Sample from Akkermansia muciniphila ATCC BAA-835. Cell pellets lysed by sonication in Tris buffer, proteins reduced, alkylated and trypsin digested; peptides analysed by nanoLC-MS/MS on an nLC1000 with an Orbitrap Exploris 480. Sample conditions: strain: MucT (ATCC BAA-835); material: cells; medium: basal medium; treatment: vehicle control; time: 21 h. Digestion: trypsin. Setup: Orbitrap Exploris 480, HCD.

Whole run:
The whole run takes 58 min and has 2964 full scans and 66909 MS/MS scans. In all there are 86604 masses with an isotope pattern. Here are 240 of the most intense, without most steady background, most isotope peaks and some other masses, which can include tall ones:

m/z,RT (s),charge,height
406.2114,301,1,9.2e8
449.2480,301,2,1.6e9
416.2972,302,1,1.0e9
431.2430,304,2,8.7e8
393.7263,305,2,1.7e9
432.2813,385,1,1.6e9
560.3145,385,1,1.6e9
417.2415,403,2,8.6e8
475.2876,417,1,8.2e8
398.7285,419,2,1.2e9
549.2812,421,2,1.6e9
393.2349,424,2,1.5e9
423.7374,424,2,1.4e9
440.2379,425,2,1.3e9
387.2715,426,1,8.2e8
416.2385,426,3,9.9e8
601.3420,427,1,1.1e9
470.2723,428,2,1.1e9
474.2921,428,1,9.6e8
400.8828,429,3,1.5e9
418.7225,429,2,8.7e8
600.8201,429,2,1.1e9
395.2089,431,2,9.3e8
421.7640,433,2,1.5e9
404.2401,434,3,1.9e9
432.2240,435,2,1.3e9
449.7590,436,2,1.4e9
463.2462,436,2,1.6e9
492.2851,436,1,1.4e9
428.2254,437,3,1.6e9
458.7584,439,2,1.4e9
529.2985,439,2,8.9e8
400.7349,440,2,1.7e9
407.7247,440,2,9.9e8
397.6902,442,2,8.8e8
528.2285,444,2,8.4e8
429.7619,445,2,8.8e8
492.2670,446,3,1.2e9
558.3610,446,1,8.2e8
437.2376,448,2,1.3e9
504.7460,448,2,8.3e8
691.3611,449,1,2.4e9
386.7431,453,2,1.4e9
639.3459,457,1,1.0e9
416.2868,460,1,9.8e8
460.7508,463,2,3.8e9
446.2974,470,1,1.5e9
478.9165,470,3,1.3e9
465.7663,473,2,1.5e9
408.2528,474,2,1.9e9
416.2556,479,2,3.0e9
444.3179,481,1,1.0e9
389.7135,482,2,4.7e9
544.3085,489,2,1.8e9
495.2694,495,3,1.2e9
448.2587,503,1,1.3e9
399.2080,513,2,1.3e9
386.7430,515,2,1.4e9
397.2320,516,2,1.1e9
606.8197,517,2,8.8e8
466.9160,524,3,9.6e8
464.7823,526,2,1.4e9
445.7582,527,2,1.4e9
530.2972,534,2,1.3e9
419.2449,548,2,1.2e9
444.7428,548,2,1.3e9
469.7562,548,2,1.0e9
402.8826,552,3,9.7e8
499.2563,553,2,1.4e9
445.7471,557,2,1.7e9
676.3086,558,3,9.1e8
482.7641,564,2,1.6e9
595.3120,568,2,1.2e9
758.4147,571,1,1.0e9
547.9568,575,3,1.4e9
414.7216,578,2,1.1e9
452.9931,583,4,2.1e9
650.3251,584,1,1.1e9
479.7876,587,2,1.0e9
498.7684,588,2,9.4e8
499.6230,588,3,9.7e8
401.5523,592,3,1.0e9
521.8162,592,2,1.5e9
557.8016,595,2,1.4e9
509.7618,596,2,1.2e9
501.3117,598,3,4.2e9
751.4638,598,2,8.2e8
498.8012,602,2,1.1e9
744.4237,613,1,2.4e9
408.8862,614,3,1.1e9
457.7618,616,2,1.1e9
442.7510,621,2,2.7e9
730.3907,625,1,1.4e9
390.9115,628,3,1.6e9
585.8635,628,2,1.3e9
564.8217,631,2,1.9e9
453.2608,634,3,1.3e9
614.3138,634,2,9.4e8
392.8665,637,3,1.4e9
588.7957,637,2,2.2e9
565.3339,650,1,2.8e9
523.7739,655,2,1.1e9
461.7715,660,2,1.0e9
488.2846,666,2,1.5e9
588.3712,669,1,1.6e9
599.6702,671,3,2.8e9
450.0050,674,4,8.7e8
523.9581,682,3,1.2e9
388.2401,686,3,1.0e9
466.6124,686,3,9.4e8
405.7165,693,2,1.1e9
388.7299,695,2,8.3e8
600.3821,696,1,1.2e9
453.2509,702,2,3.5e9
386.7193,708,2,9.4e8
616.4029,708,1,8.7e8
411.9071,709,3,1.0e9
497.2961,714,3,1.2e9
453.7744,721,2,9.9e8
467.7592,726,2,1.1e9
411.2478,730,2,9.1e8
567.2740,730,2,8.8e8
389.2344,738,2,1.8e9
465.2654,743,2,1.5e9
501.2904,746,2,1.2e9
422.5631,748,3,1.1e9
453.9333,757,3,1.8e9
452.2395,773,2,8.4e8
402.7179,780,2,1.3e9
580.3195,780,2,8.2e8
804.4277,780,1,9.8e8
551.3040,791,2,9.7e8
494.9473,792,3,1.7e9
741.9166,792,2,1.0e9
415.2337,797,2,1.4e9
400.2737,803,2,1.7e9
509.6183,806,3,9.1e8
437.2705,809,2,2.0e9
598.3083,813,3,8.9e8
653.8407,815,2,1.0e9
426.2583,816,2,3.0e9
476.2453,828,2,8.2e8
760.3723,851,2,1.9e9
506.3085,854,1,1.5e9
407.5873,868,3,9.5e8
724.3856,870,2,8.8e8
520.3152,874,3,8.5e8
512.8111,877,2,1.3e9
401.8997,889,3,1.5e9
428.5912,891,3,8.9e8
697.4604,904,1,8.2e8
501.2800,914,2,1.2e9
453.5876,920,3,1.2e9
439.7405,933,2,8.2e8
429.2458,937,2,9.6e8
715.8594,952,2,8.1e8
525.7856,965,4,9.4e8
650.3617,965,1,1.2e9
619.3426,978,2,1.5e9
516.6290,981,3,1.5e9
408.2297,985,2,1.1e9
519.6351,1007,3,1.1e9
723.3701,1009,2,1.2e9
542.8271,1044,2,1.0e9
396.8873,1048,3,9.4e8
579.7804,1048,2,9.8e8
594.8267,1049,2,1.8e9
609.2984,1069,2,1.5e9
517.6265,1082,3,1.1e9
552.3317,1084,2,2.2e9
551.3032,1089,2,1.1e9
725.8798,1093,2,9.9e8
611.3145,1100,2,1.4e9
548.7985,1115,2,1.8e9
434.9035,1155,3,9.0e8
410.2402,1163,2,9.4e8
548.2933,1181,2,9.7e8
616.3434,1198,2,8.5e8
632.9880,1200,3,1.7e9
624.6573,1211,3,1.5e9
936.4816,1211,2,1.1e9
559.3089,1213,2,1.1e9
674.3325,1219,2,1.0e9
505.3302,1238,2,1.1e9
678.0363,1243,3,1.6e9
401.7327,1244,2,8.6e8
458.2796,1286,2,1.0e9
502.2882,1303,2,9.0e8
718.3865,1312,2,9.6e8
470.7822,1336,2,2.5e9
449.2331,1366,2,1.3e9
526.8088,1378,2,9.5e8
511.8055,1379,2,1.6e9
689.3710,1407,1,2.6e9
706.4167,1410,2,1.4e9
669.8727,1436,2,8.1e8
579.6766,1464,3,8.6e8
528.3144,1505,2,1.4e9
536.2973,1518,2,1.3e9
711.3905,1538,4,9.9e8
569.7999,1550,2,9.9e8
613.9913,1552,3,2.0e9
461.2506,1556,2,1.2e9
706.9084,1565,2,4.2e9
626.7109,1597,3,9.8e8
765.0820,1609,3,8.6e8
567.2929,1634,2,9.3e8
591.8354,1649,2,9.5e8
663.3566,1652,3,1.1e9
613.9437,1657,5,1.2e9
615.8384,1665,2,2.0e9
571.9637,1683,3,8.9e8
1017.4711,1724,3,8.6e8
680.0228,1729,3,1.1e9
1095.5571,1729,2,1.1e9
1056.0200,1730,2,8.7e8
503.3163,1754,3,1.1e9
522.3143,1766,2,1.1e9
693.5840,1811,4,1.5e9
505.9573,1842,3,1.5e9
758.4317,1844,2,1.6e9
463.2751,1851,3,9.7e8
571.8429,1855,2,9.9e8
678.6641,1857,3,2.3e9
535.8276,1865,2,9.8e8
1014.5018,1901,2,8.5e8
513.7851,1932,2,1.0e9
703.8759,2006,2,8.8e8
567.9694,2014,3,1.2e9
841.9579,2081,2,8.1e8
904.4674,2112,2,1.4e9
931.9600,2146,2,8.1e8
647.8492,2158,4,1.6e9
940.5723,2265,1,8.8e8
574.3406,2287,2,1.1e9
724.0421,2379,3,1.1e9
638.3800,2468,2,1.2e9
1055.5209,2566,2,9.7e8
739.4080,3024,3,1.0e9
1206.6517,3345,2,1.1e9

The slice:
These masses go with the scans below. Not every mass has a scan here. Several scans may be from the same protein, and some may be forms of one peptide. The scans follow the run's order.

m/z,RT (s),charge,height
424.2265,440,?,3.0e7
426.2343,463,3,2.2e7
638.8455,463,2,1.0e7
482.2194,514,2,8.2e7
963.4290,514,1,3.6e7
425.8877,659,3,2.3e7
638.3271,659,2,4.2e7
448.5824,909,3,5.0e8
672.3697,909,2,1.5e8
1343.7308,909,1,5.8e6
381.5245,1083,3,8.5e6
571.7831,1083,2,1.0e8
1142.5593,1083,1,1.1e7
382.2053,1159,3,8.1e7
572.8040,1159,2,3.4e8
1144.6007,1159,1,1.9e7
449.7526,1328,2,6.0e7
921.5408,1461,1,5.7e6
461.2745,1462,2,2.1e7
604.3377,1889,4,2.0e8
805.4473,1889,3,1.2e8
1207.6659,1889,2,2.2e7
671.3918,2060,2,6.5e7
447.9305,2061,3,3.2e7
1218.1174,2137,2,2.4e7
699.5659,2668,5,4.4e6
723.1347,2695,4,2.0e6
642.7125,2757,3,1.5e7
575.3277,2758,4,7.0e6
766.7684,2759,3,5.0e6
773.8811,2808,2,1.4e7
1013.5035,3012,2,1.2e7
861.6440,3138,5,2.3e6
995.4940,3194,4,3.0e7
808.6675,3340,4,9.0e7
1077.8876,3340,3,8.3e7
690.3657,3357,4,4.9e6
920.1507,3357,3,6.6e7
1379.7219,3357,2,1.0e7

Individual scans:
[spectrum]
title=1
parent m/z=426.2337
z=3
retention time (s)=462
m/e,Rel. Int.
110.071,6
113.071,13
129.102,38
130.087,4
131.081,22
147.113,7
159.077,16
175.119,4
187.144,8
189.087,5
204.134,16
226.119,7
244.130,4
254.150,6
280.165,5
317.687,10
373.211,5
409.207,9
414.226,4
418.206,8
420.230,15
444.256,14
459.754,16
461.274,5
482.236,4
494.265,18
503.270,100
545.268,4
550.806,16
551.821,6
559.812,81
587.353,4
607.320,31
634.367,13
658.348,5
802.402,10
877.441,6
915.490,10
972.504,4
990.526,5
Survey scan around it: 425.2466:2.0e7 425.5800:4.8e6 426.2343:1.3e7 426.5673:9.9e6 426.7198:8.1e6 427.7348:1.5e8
Peak labels: y1 +K 147.11, y2 +G 204.13, y4 +EK 461.27, y8^2+ 459.75, y9^2+ +S 503.27, y10^2+ +L 559.81, b2 +GT 159.08, y1-H2O 129.10, y1-NH3 130.09, y9-H2O^2+ 494.27, y10-H2O^2+ 550.81, b3-H2O 254.15, a2 131.08, p-H2O^3+ 420.23
Possible sequences:
  GTLSSVRDEKGK - 0.99
Protein: Tryptophanase (Amuc_1995, B2UP35)

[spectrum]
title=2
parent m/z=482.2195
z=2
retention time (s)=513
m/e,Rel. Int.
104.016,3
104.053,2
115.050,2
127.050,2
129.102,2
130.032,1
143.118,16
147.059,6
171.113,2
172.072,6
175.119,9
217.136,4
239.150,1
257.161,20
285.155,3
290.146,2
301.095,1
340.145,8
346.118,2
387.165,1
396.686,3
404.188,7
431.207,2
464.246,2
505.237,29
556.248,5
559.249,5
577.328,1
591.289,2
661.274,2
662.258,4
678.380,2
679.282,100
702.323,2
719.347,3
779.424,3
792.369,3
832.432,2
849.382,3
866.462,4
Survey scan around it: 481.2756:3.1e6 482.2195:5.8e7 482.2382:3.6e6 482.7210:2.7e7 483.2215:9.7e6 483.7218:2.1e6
Peak labels: y1 +R 175.12, y2 +D 290.15, y3 +N 404.19, y4 +T 505.24, y5 +C[+71.0371] 679.28, y5^2+ 340.15, y6 +I 792.37, y6^2+ 396.69, y7 +G 849.38, b2 +GG 115.05, b3 +G 172.07, b4 +I 285.16, y3-NH3 387.17, y5-H2O 661.27, y5-NH3 662.26, a4 257.16, internal GI-CO 143.12, internal GI 171.11
Possible sequences:
  GGGIC[+71.0371]TNDR - 0.90
Protein: Tryptophanase (Amuc_1995, B2UP35)

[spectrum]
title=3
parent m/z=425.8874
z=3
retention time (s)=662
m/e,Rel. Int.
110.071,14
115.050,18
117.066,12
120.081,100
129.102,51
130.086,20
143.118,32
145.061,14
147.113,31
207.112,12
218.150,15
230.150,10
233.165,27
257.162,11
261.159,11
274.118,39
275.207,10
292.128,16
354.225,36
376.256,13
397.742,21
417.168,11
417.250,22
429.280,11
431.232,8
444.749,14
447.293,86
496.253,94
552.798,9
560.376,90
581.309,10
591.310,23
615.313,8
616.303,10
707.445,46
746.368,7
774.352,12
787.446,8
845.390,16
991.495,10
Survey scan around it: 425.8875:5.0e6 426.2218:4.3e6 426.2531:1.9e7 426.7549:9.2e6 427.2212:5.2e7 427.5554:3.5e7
Against scan 2, the neutral mass is about 312.22 Da heavier. Shared peaks include scan 2's b2. Shifted by that mass, divided by the ion's charge: that scan's y5 to 991.50 (y9 here), y5^2+ to 496.25 (y9^2+ here), y6^2+ to 552.80 (y10^2+ here).
Peak labels: y1 +K 147.11, y2 +A 218.15, y7 787.45, y8^2+ +T 444.75, y9 +C 991.50, y9^2+ 496.25, y10^2+ +I 552.80, y11^2+ +G 581.31, b2 +GG 115.05, y1-H2O 129.10, y1-NH3 130.09
Possible sequences:
  GGGICTNDRAIAK - 0.99
Protein: Tryptophanase (Amuc_1995, B2UP35)

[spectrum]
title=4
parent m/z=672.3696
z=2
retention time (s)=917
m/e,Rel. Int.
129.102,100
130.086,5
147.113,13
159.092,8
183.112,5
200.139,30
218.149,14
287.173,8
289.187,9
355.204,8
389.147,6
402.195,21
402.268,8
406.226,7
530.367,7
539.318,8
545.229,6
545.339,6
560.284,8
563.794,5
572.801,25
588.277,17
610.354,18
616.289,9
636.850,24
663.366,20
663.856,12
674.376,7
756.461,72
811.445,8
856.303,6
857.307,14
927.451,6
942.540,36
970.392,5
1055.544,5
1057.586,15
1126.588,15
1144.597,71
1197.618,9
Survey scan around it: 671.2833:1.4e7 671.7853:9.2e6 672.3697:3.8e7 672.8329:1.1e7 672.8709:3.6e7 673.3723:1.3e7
Peak labels: y1 +K 147.11, y2 +A 218.15, y3 +A 289.19, y4 +L 402.27, y5 +K 530.37, y7 +PE 756.46, y8 +W 942.54, y10 +SD 1144.60, y10^2+ 572.80, y11^2+ +K 636.85, b2 +AK 200.14, b3 +S 287.17, b4 +D 402.20, b5 +W 588.28, b9 1055.54, b10 +A 1126.59, b10^2+ 563.79, b11 +A 1197.62, y1-H2O 129.10, y1-NH3 130.09, b2-NH3 183.11, a5 560.28, p-H2O^2+ 663.37, p-NH3^2+ 663.86, internal SDW 389.15, internal PEKLA 539.32, internal PEKLAA 610.35, immonium W 159.09
Possible sequences:
  AKSDWPEKLAAK - 0.99
Protein: Tryptophanase (Amuc_1995, B2UP35)

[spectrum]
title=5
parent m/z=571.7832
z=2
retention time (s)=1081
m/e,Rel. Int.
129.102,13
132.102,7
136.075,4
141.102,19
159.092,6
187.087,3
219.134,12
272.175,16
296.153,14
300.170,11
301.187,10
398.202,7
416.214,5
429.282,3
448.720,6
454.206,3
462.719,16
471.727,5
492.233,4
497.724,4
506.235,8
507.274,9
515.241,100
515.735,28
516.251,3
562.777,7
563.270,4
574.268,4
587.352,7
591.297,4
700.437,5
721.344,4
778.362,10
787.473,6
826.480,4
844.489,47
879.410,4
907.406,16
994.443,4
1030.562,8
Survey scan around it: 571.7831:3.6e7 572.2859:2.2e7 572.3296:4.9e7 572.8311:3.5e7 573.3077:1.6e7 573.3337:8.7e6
Peak labels: y1 +L 132.10, y2 +S 219.13, b4 591.30, b4^2+ 296.15, b6^2+ +FG 398.20, b7^2+ +E 462.72, b8^2+ +S 506.24, b4-NH3 574.27, b5-NH3 721.34, b6-NH3 778.36, b7-NH3 907.41, b7-NH3^2+ 454.21, b8-NH3 994.44, b8-NH3^2+ 497.72, p-H2O^2+ 562.78, p-NH3^2+ 563.27, immonium Y 136.08
Possible sequences:
  YRRDFGESL - 0.99
Protein: Tryptophanase (Amuc_1995, B2UP35)

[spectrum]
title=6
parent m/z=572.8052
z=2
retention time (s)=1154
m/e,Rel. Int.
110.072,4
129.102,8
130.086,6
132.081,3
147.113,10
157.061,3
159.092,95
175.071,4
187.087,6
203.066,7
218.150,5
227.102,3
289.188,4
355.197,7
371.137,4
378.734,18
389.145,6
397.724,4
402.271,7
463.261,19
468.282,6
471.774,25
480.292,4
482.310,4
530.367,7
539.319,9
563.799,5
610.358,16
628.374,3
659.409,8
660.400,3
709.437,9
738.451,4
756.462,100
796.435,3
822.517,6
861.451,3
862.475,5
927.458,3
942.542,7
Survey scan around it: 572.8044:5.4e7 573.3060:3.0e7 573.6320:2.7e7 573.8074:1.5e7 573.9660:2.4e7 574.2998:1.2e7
Compared with scan 4, this peptide measures about 199.13 Da lighter. Shared peaks include scan 4's y1, y2, y3, y4, y5, y7 and y8. Shifted by that mass: that scan's b4 to 203.07 (b2 here), b5 to 389.15 (b3 here), b10 to 927.46 (b8 here).
Peak labels: y1 +K 147.11, y2 +A 218.15, y3 +A 289.19, y4 +L 402.27, y5 +K 530.37, y6 +E 659.41, y7 +P 756.46, y7^2+ 378.73, y8 +W 942.54, y8^2+ 471.77, b2 +SD 203.07, b3 +W 389.15, b8 927.46, y1-H2O 129.10, y1-NH3 130.09, y7-H2O 738.45, y8-NH3^2+ 463.26, b3-H2O 371.14, a2 175.07, p-H2O^2+ 563.80, internal PE 227.10, internal PEK 355.20, internal PEKL 468.28, internal PEKLA 539.32, internal PEKLAA 610.36, immonium W 159.09
Possible sequences:
  SDWPEKLAAK - 0.99
Protein: Tryptophanase (Amuc_1995, B2UP35)

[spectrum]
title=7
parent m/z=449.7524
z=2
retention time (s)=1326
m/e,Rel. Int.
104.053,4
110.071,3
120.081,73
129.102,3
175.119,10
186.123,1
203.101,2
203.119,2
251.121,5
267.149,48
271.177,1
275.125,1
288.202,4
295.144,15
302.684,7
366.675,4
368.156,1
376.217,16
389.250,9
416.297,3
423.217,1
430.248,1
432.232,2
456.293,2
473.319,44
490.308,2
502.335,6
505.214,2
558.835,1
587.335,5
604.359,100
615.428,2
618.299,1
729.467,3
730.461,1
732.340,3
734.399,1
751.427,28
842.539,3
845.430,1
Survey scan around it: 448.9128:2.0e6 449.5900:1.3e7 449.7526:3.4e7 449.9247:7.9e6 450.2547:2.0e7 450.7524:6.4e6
Peak labels: y1 +R 175.12, y2 +L 288.20, y3 +K 416.30, y4 +G 473.32, y5 +M 604.36, y5^2+ 302.68, y6 +F 751.43, y6^2+ 376.22, b2 +FF 295.14, y2-NH3 271.18, y4-NH3 456.29, y5-NH3 587.34, y6-NH3 734.40, a2 267.15, internal GK 186.12, internal MGKL 430.25, immonium M 104.05, immonium F 120.08
Possible sequences:
  FFMGKLR - 0.99
Protein: Tryptophanase (Amuc_1995, B2UP35)
Further peaks fit a co-eluting peptide: TEHHLNLLTIR (3+, m/z 449.59): b3 368.16, y3 389.25, y4 502.34, b4 505.21, b5 618.30, b6 732.34, y7 842.54, b7 845.43

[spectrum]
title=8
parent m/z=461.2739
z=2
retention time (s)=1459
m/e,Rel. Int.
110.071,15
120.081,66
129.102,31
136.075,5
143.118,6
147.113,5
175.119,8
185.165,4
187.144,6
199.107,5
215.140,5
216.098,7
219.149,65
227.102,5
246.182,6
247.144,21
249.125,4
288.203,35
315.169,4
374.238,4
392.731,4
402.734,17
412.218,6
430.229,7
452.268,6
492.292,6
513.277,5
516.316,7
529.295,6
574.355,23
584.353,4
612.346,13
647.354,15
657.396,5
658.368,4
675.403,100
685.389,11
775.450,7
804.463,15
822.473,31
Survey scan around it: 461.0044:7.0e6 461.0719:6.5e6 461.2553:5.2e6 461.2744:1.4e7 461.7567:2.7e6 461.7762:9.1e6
Peak labels: y1 +K 147.11, y2 +V 246.18, y3 +Q 374.24, y5 +LS 574.36, y6 +T 675.40, y7 +F 822.47, b2 +VF 247.14, y1-H2O 129.10, y6-H2O 657.40, y7-H2O 804.46, y7-H2O^2+ 402.73, a2 219.15, p-H2O^2+ 452.27, internal TL-CO 187.14, internal TL 215.14, internal SQ 216.10, internal FT 249.13, internal TLSQ 430.23, immonium F 120.08
Possible sequences:
  VFTLSQVK - 0.99
Protein: Tryptophanase (Amuc_1995, B2UP35)

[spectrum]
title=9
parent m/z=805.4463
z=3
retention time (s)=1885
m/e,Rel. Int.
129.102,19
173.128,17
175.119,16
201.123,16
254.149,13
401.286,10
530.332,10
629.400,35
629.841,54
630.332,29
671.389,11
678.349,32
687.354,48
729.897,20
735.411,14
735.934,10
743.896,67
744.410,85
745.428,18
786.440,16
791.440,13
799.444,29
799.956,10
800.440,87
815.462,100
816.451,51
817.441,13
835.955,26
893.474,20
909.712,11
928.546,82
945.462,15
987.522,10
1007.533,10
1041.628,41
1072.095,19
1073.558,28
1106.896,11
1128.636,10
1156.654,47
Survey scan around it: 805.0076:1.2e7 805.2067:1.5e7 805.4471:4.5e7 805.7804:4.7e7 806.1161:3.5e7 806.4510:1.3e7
Peak labels: y1 +R 175.12, y3 +LL 401.29, y4 +E 530.33, y5 +V 629.40, y7 +AD 815.46, y8 +L 928.55, y9 +I 1041.63, y10 +D 1156.65, y12^2+ +GK 671.39, y14^2+ +EK 799.96, y19^2+ 1072.10, y20^2+ +L 1128.64, y21^3+ +T 786.44, b9 945.46, b10 +K 1073.56, b12^2+ +GK 629.84, b13^2+ +D 687.35, b14^2+ +I 743.90, b15^2+ +L 800.44, b16^2+ +A 835.96, b17^2+ +D 893.47, b19^2+ +VE 1007.53, b3-H2O 254.15, b13-H2O^2+ 678.35, b15-H2O^2+ 791.44, p-H2O^3+ 799.44, internal LS-CO 173.13, internal LS 201.12
Possible sequences:
  GTLSSVRDEKGKDILADVELLR - 0.99
Protein: Tryptophanase (Amuc_1995, B2UP35)

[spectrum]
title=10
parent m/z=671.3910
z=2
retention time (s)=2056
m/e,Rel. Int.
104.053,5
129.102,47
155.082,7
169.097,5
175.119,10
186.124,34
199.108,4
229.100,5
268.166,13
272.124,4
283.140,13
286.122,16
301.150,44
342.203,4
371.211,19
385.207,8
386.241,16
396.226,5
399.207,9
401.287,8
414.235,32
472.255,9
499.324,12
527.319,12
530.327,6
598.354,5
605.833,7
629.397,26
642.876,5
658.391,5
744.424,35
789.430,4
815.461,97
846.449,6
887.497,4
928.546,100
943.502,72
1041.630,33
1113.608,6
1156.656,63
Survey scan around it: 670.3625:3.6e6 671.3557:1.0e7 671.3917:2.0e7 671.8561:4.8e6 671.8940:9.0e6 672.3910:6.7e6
Against scan 9, this peptide measures about 1072.55 Da lighter. The peaks in common include scan 9's y1, y3, y4, y5, y7, y8, y9 and y10.
Peak labels: y1 +R 175.12, y3 +LL 401.29, y4 +E 530.33, y5 +V 629.40, y6 +D 744.42, y7 +A 815.46, y8 +L 928.55, y9 +I 1041.63, y10 +D 1156.66, y11^2+ +K 642.88, b2 +GK 186.12, b3 +D 301.15, b4 +I 414.24, b5 +L 527.32, b6 +A 598.35, b2-NH3 169.10, b3-H2O 283.14, b4-H2O 396.23, a4 386.24, a5 499.32, internal DIL 342.20
Possible sequences:
  GKDILADVELLR - 0.99
Protein: Tryptophanase (Amuc_1995, B2UP35)
Further peaks fit a co-eluting peptide: MPGLPGMGGGLGGLK (2+, m/z 671.36): b2 229.10, b3 286.12, b4 399.21, y8 658.39, y9 789.43, y10 846.45, y11 943.50, y13 1113.61

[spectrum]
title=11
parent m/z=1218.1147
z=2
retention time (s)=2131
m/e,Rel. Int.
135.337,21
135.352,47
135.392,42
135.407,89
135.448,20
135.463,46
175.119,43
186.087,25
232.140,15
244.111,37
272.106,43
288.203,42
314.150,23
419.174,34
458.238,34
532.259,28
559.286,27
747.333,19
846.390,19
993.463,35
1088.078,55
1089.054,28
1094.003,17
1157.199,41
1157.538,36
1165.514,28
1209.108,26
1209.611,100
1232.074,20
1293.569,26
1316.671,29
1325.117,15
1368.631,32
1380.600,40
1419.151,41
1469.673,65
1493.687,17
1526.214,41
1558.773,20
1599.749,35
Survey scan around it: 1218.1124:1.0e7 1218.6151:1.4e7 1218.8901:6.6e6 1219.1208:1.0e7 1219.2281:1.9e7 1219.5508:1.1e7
Peak labels: y1 +R 175.12, y2 +I 288.20, y20^2+ 1088.08, b7 747.33, y11-NH3 1316.67, y14-NH3 1558.77, p-H2O^2+ 1209.11, p-NH3^2+ 1209.61
Possible sequences:
  MEASTNLIGGQPFSIANMREIR - 0.60
  anything else - 0.40
Protein: Tryptophanase (Amuc_1995, B2UP35), if the peptide is right

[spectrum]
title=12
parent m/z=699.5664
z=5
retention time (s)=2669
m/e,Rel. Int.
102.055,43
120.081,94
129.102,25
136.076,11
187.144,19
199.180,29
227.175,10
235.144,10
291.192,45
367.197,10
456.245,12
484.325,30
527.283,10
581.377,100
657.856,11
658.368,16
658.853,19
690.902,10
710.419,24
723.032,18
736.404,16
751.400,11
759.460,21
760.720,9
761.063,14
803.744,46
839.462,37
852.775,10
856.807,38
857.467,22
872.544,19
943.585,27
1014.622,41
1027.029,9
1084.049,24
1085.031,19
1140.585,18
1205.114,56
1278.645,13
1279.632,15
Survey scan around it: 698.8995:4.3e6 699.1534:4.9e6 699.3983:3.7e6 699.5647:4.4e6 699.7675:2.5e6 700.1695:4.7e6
Peak labels: y4 484.33, y5 +P 581.38, y5^2+ 291.19, y6 +E 710.42, y7 +E 839.46, b16^2+ 1027.03, b18^2+ +GG 1084.05, b18^3+ 723.03, b19^2+ +L 1140.59, b19^3+ 760.72, b20^2+ +E 1205.11, b20^3+ 803.74, b21^2+ +F 1278.65, b21^3+ 852.78, a2 235.14, internal LI-CO 199.18, internal LI 227.18, immonium E 102.06, immonium F 120.08, immonium Y 136.08
Possible sequences:
  YVADRMKWLYDNRDLIGGLEFVEEPPVLR - 0.90
Protein: Tryptophanase (Amuc_1995, B2UP35)

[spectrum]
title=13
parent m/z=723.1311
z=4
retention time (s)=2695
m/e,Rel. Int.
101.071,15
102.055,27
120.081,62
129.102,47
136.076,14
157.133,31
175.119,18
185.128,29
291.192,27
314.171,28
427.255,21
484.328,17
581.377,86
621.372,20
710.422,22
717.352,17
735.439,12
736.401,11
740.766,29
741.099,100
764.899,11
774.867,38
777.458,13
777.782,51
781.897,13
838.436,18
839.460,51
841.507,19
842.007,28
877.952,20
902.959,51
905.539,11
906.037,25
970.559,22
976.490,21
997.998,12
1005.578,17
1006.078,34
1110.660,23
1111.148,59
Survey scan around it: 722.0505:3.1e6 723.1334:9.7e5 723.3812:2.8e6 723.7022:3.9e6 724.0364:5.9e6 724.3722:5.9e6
Compared with scan 12, the neutral mass is about 604.30 Da lighter. Shared peaks include scan 12's y4, y5, y5^2+, y6 and y7. Moved by the same mass, divided by the ion's charge: scan 12's b18^2+ to 781.90 (b13^2+ here), b19^2+ to 838.44 (b14^2+ here), b20^2+ to 902.96 (b15^2+ here), b21^2+ to 976.49 (b16^2+ here).
Peak labels: y1 +R 175.12, y4 +PVL 484.33, y5 +P 581.38, y5^2+ 291.19, y6 +E 710.42, y7 +E 839.46, b13^2+ 781.90, b14^2+ +L 838.44, b15^2+ +E 902.96, b16^2+ +F 976.49, immonium E 102.06, immonium F 120.08, immonium Y 136.08
Possible sequences:
  MKWLYDNRDLIGGLEFVEEPPVLR - 0.90
Protein: Tryptophanase (Amuc_1995, B2UP35)

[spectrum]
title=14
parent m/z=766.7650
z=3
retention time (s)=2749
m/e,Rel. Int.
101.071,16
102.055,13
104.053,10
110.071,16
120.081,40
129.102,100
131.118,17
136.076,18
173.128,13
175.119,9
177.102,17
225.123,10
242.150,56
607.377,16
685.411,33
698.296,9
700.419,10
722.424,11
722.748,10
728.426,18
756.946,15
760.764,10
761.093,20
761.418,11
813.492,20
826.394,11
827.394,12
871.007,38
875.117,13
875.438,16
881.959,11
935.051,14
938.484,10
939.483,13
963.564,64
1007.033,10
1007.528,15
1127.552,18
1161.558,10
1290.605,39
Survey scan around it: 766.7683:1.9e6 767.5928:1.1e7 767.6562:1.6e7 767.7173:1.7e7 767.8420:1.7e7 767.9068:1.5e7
Peak labels: y1 +R 175.12, y10^2+ 607.38, y13^2+ +LAD 756.95, y14^2+ +I 813.49, y15^2+ +D 871.01, y16^2+ +K 935.05, y17^2+ +G 963.56, y18^3+ +K 685.41, y19^3+ +E 728.43, b14-H2O^2+ 761.42, p-H2O^3+ 760.76, p-NH3^3+ 761.09, immonium E 102.06, immonium F 120.08
Possible sequences:
  DEKGKDILADVELLRLAFPR - 0.90
Protein: Tryptophanase (Amuc_1995, B2UP35)

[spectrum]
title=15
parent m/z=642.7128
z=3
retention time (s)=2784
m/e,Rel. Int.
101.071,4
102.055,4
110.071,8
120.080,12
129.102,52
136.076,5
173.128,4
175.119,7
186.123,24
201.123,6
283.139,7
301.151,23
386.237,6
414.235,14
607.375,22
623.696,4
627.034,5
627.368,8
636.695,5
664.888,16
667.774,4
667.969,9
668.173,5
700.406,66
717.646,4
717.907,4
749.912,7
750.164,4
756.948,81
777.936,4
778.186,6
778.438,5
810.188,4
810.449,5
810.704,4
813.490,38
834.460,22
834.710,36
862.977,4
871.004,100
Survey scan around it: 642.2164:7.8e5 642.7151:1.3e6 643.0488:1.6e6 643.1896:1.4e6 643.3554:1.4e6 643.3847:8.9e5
Against scan 14, the neutral mass is about 372.16 Da lighter. Recurring here: that scan's y1, y10^2+, y13^2+, y14^2+ and y15^2+.
Peak labels: y1 +R 175.12, y10^2+ 607.38, y11^2+ +D 664.89, y12^2+ +A 700.41, y13^2+ +L 756.95, y14^2+ +I 813.49, y15^2+ +D 871.00, b2 +GK 186.12, b3 +D 301.15, b4 +I 414.24, b3-H2O 283.14, a4 386.24, immonium E 102.06, immonium F 120.08
Possible sequences:
  GKDILADVELLRLAFPR - 0.90
Protein: Tryptophanase (Amuc_1995, B2UP35)

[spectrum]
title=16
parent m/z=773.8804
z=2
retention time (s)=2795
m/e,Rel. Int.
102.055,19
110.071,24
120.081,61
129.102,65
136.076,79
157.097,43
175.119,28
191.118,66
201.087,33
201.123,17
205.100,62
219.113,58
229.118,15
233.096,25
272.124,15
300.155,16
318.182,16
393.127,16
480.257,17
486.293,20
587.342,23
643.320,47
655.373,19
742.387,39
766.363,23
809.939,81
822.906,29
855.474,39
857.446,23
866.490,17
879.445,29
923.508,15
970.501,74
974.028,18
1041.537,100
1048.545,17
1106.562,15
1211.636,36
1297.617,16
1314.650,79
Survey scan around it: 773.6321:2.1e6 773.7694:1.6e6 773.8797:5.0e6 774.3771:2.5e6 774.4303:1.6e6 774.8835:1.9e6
Peak labels: y1 +R 175.12, y4 +FSA 480.26, y5 +Y 643.32, y6 +V 742.39, y7 +L 855.47, y8 +D 970.50, y9 +A 1041.54, y11 +GL 1211.64, y12 +C 1314.65, b2 +TM 233.10, b4 +CG 393.13, y12-NH3 1297.62, a2 205.10, internal DL-CO 201.12, internal DL 229.12, internal LAD 300.16, immonium F 120.08, immonium Y 136.08
Possible sequences:
  TMCGLADLVYFSAR - 0.90
Protein: Tryptophanase (Amuc_1995, B2UP35)

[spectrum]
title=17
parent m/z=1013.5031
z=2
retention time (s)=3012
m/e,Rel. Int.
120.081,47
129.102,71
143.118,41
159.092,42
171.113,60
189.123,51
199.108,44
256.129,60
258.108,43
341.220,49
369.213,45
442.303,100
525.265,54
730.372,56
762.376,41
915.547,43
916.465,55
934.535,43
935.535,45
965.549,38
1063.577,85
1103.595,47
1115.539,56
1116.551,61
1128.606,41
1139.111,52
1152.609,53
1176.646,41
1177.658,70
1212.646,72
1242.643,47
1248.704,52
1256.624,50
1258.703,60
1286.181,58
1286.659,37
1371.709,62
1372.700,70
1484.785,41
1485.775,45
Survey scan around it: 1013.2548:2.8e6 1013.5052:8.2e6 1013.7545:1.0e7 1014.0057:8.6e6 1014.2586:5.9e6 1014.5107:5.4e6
Peak labels: nothing assigned
Possible sequences: no peptide assigned

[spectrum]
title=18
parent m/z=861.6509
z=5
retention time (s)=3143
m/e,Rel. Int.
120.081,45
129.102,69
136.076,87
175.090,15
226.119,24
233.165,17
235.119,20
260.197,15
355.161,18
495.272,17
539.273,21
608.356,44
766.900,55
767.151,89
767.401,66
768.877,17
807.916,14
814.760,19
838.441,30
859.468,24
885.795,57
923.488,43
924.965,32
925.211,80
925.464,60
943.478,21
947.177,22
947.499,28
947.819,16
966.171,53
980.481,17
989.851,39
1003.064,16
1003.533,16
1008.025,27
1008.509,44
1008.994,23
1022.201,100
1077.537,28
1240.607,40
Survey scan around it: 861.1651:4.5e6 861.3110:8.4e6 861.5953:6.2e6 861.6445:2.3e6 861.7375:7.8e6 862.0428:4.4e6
Peak labels: y22^3+ 814.76, y23^3+ +A 838.44, y25^3+ +AA 885.80, y26^3+ +L 923.49, y27^3+ +A 947.18, y28^3+ +G 966.17, y29^3+ +A 989.85, y30^3+ +P 1022.20, b4 495.27, b5 +I 608.36, b9 1077.54, b9^2+ 539.27, b10 +Y 1240.61, b14^2+ 768.88, y1-H2O 129.10, a2 233.17, internal PQ 226.12, internal PH 235.12, internal PQE 355.16, immonium F 120.08, immonium Y 136.08
Possible sequences:
  FLPHIPQEDYPAGALAAAFFIASGVRGMERGTLSSVRDEK - 0.90
Protein: Tryptophanase (Amuc_1995, B2UP35)

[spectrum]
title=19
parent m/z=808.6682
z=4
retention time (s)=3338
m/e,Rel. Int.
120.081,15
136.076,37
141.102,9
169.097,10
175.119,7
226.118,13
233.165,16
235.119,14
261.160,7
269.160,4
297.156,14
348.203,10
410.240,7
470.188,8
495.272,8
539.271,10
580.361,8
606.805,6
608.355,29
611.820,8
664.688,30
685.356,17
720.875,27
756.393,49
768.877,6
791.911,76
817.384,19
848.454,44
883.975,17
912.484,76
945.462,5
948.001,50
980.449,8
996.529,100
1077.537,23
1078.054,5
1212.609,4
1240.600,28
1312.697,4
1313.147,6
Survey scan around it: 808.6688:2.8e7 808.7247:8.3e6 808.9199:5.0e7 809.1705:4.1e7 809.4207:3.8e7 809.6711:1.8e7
Relative to scan 18, this peptide measures about 1072.57 Da lighter. The peaks in common include that scan's b4, b5, b9, b9^2+, b10 and b14^2+. Moved by the same mass, divided by the ion's charge: that scan's y30^3+ to 664.69 (y20^3+ here).
Peak labels: y1 +R 175.12, y11^2+ 611.82, y12^2+ +F 685.36, y13^2+ +A 720.88, y14^2+ +A 756.39, y15^2+ +A 791.91, y16^2+ +L 848.45, y17^2+ +A 883.98, y18^2+ +G 912.48, y19^2+ +A 948.00, y20^2+ +P 996.53, y20^3+ 664.69, y21^2+ +Y 1078.05, b2 +FL 261.16, b4 +PH 495.27, b5 +I 608.36, b9 1077.54, b9^2+ 539.27, b10 +Y 1240.60, b14^2+ 768.88, y9-NH3 945.46, a2 233.17, a5 580.36, a10 1212.61, internal PA-CO 141.10, internal PA 169.10, internal PQ 226.12, internal PH 235.12, internal PAGA 297.16, internal LPH 348.20, internal PAGAL 410.24, internal PQED 470.19, immonium F 120.08, immonium Y 136.08
Possible sequences:
  FLPHIPQEDYPAGALAAAFFIASGVRGMER - 0.99
Protein: Tryptophanase (Amuc_1995, B2UP35)

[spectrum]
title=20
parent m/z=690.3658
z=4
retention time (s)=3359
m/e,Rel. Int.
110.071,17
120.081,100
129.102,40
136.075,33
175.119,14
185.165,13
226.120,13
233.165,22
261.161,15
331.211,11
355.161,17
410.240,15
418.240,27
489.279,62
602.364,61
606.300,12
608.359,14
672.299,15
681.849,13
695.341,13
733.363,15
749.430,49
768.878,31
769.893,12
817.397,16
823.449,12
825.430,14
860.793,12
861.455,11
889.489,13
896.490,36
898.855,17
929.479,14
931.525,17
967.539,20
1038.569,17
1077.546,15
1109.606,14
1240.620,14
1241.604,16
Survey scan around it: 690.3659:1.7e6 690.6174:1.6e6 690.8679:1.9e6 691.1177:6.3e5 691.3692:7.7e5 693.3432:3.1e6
Compared with scan 19, this peptide measures about 473.21 Da lighter. Shared peaks include that scan's b2, b5, b9, b10, b14^2+ and y1.
Peak labels: y1 +R 175.12, y3 +GV 331.21, y4 +S 418.24, y5 +A 489.28, y6 +I 602.36, y7 +F 749.43, y8 +F 896.49, y9 +A 967.54, y10 +A 1038.57, y11 +A 1109.61, b2 +FL 261.16, b5 +PHI 608.36, b9 1077.55, b10 +Y 1240.62, b13^2+ +PAG 733.36, b14^2+ +A 768.88, b15^2+ +L 825.43, a2 233.17, internal PQ 226.12, internal PQE 355.16, internal PAGAL 410.24, immonium H 110.07, immonium F 120.08, immonium Y 136.08
Possible sequences:
  FLPHIPQEDYPAGALAAAFFIASGVR - 0.99
Protein: Tryptophanase (Amuc_1995, B2UP35)

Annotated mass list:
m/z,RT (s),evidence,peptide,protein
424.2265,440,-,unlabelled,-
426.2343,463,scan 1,GTLSSVRDEKGK,Tryptophanase (B2UP35)
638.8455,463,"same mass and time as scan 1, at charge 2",GTLSSVRDEKGK,Tryptophanase (B2UP35)
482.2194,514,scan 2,GGGIC[+71.0371]TNDR,Tryptophanase (B2UP35)
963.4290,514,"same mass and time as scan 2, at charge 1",GGGIC[+71.0371]TNDR,Tryptophanase (B2UP35)
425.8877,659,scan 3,GGGICTNDRAIAK,Tryptophanase (B2UP35)
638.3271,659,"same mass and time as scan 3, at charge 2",GGGICTNDRAIAK,Tryptophanase (B2UP35)
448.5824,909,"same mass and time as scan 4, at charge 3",AKSDWPEKLAAK,Tryptophanase (B2UP35)
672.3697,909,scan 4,AKSDWPEKLAAK,Tryptophanase (B2UP35)
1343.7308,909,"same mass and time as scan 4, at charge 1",AKSDWPEKLAAK,Tryptophanase (B2UP35)
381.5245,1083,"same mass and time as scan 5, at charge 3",YRRDFGESL,Tryptophanase (B2UP35)
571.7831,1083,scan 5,YRRDFGESL,Tryptophanase (B2UP35)
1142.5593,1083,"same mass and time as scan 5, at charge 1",YRRDFGESL,Tryptophanase (B2UP35)
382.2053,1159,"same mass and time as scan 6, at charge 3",SDWPEKLAAK,Tryptophanase (B2UP35)
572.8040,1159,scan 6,SDWPEKLAAK,Tryptophanase (B2UP35)
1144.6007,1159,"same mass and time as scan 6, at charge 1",SDWPEKLAAK,Tryptophanase (B2UP35)
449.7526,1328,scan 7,FFMGKLR,Tryptophanase (B2UP35)
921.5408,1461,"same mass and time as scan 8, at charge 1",VFTLSQVK,Tryptophanase (B2UP35)
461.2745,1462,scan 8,VFTLSQVK,Tryptophanase (B2UP35)
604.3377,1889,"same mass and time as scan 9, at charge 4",GTLSSVRDEKGKDILADVELLR,Tryptophanase (B2UP35)
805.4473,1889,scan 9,GTLSSVRDEKGKDILADVELLR,Tryptophanase (B2UP35)
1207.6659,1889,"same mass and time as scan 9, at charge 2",GTLSSVRDEKGKDILADVELLR,Tryptophanase (B2UP35)
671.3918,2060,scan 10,GKDILADVELLR,Tryptophanase (B2UP35)
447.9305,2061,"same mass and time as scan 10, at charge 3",GKDILADVELLR,Tryptophanase (B2UP35)
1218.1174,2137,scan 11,MEASTNLIGGQPFSIANMREIR (uncertain),"Tryptophanase (B2UP35), if the peptide is right"
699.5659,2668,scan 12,YVADRMKWLYDNRDLIGGLEFVEEPPVLR,Tryptophanase (B2UP35)
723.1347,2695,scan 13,MKWLYDNRDLIGGLEFVEEPPVLR,Tryptophanase (B2UP35)
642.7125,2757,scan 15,GKDILADVELLRLAFPR,Tryptophanase (B2UP35)
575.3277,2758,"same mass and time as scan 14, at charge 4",DEKGKDILADVELLRLAFPR,Tryptophanase (B2UP35)
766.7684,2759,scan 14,DEKGKDILADVELLRLAFPR,Tryptophanase (B2UP35)
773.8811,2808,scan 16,TMCGLADLVYFSAR,Tryptophanase (B2UP35)
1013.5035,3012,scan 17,unlabelled,-
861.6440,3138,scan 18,FLPHIPQEDYPAGALAAAFFIASGVRGMERGTLSSVRDEK,Tryptophanase (B2UP35)
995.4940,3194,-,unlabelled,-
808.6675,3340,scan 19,FLPHIPQEDYPAGALAAAFFIASGVRGMER,Tryptophanase (B2UP35)
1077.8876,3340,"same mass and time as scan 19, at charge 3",FLPHIPQEDYPAGALAAAFFIASGVRGMER,Tryptophanase (B2UP35)
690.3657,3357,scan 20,FLPHIPQEDYPAGALAAAFFIASGVR,Tryptophanase (B2UP35)
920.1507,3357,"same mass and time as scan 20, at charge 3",FLPHIPQEDYPAGALAAAFFIASGVR,Tryptophanase (B2UP35)
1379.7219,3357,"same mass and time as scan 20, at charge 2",FLPHIPQEDYPAGALAAAFFIASGVR,Tryptophanase (B2UP35)

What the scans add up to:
- Scans 1, 2, 3, 4, 5, 6, 7, 8, 9, 10, 12, 13, 14, 15, 16, 18, 19 and 20: 18 peptides of Tryptophanase (Amuc_1995, B2UP35). These scans cover residues 257-270, 277-289, 365-421 and 423-487 of its 487 residues. Scan 11 may belong here too.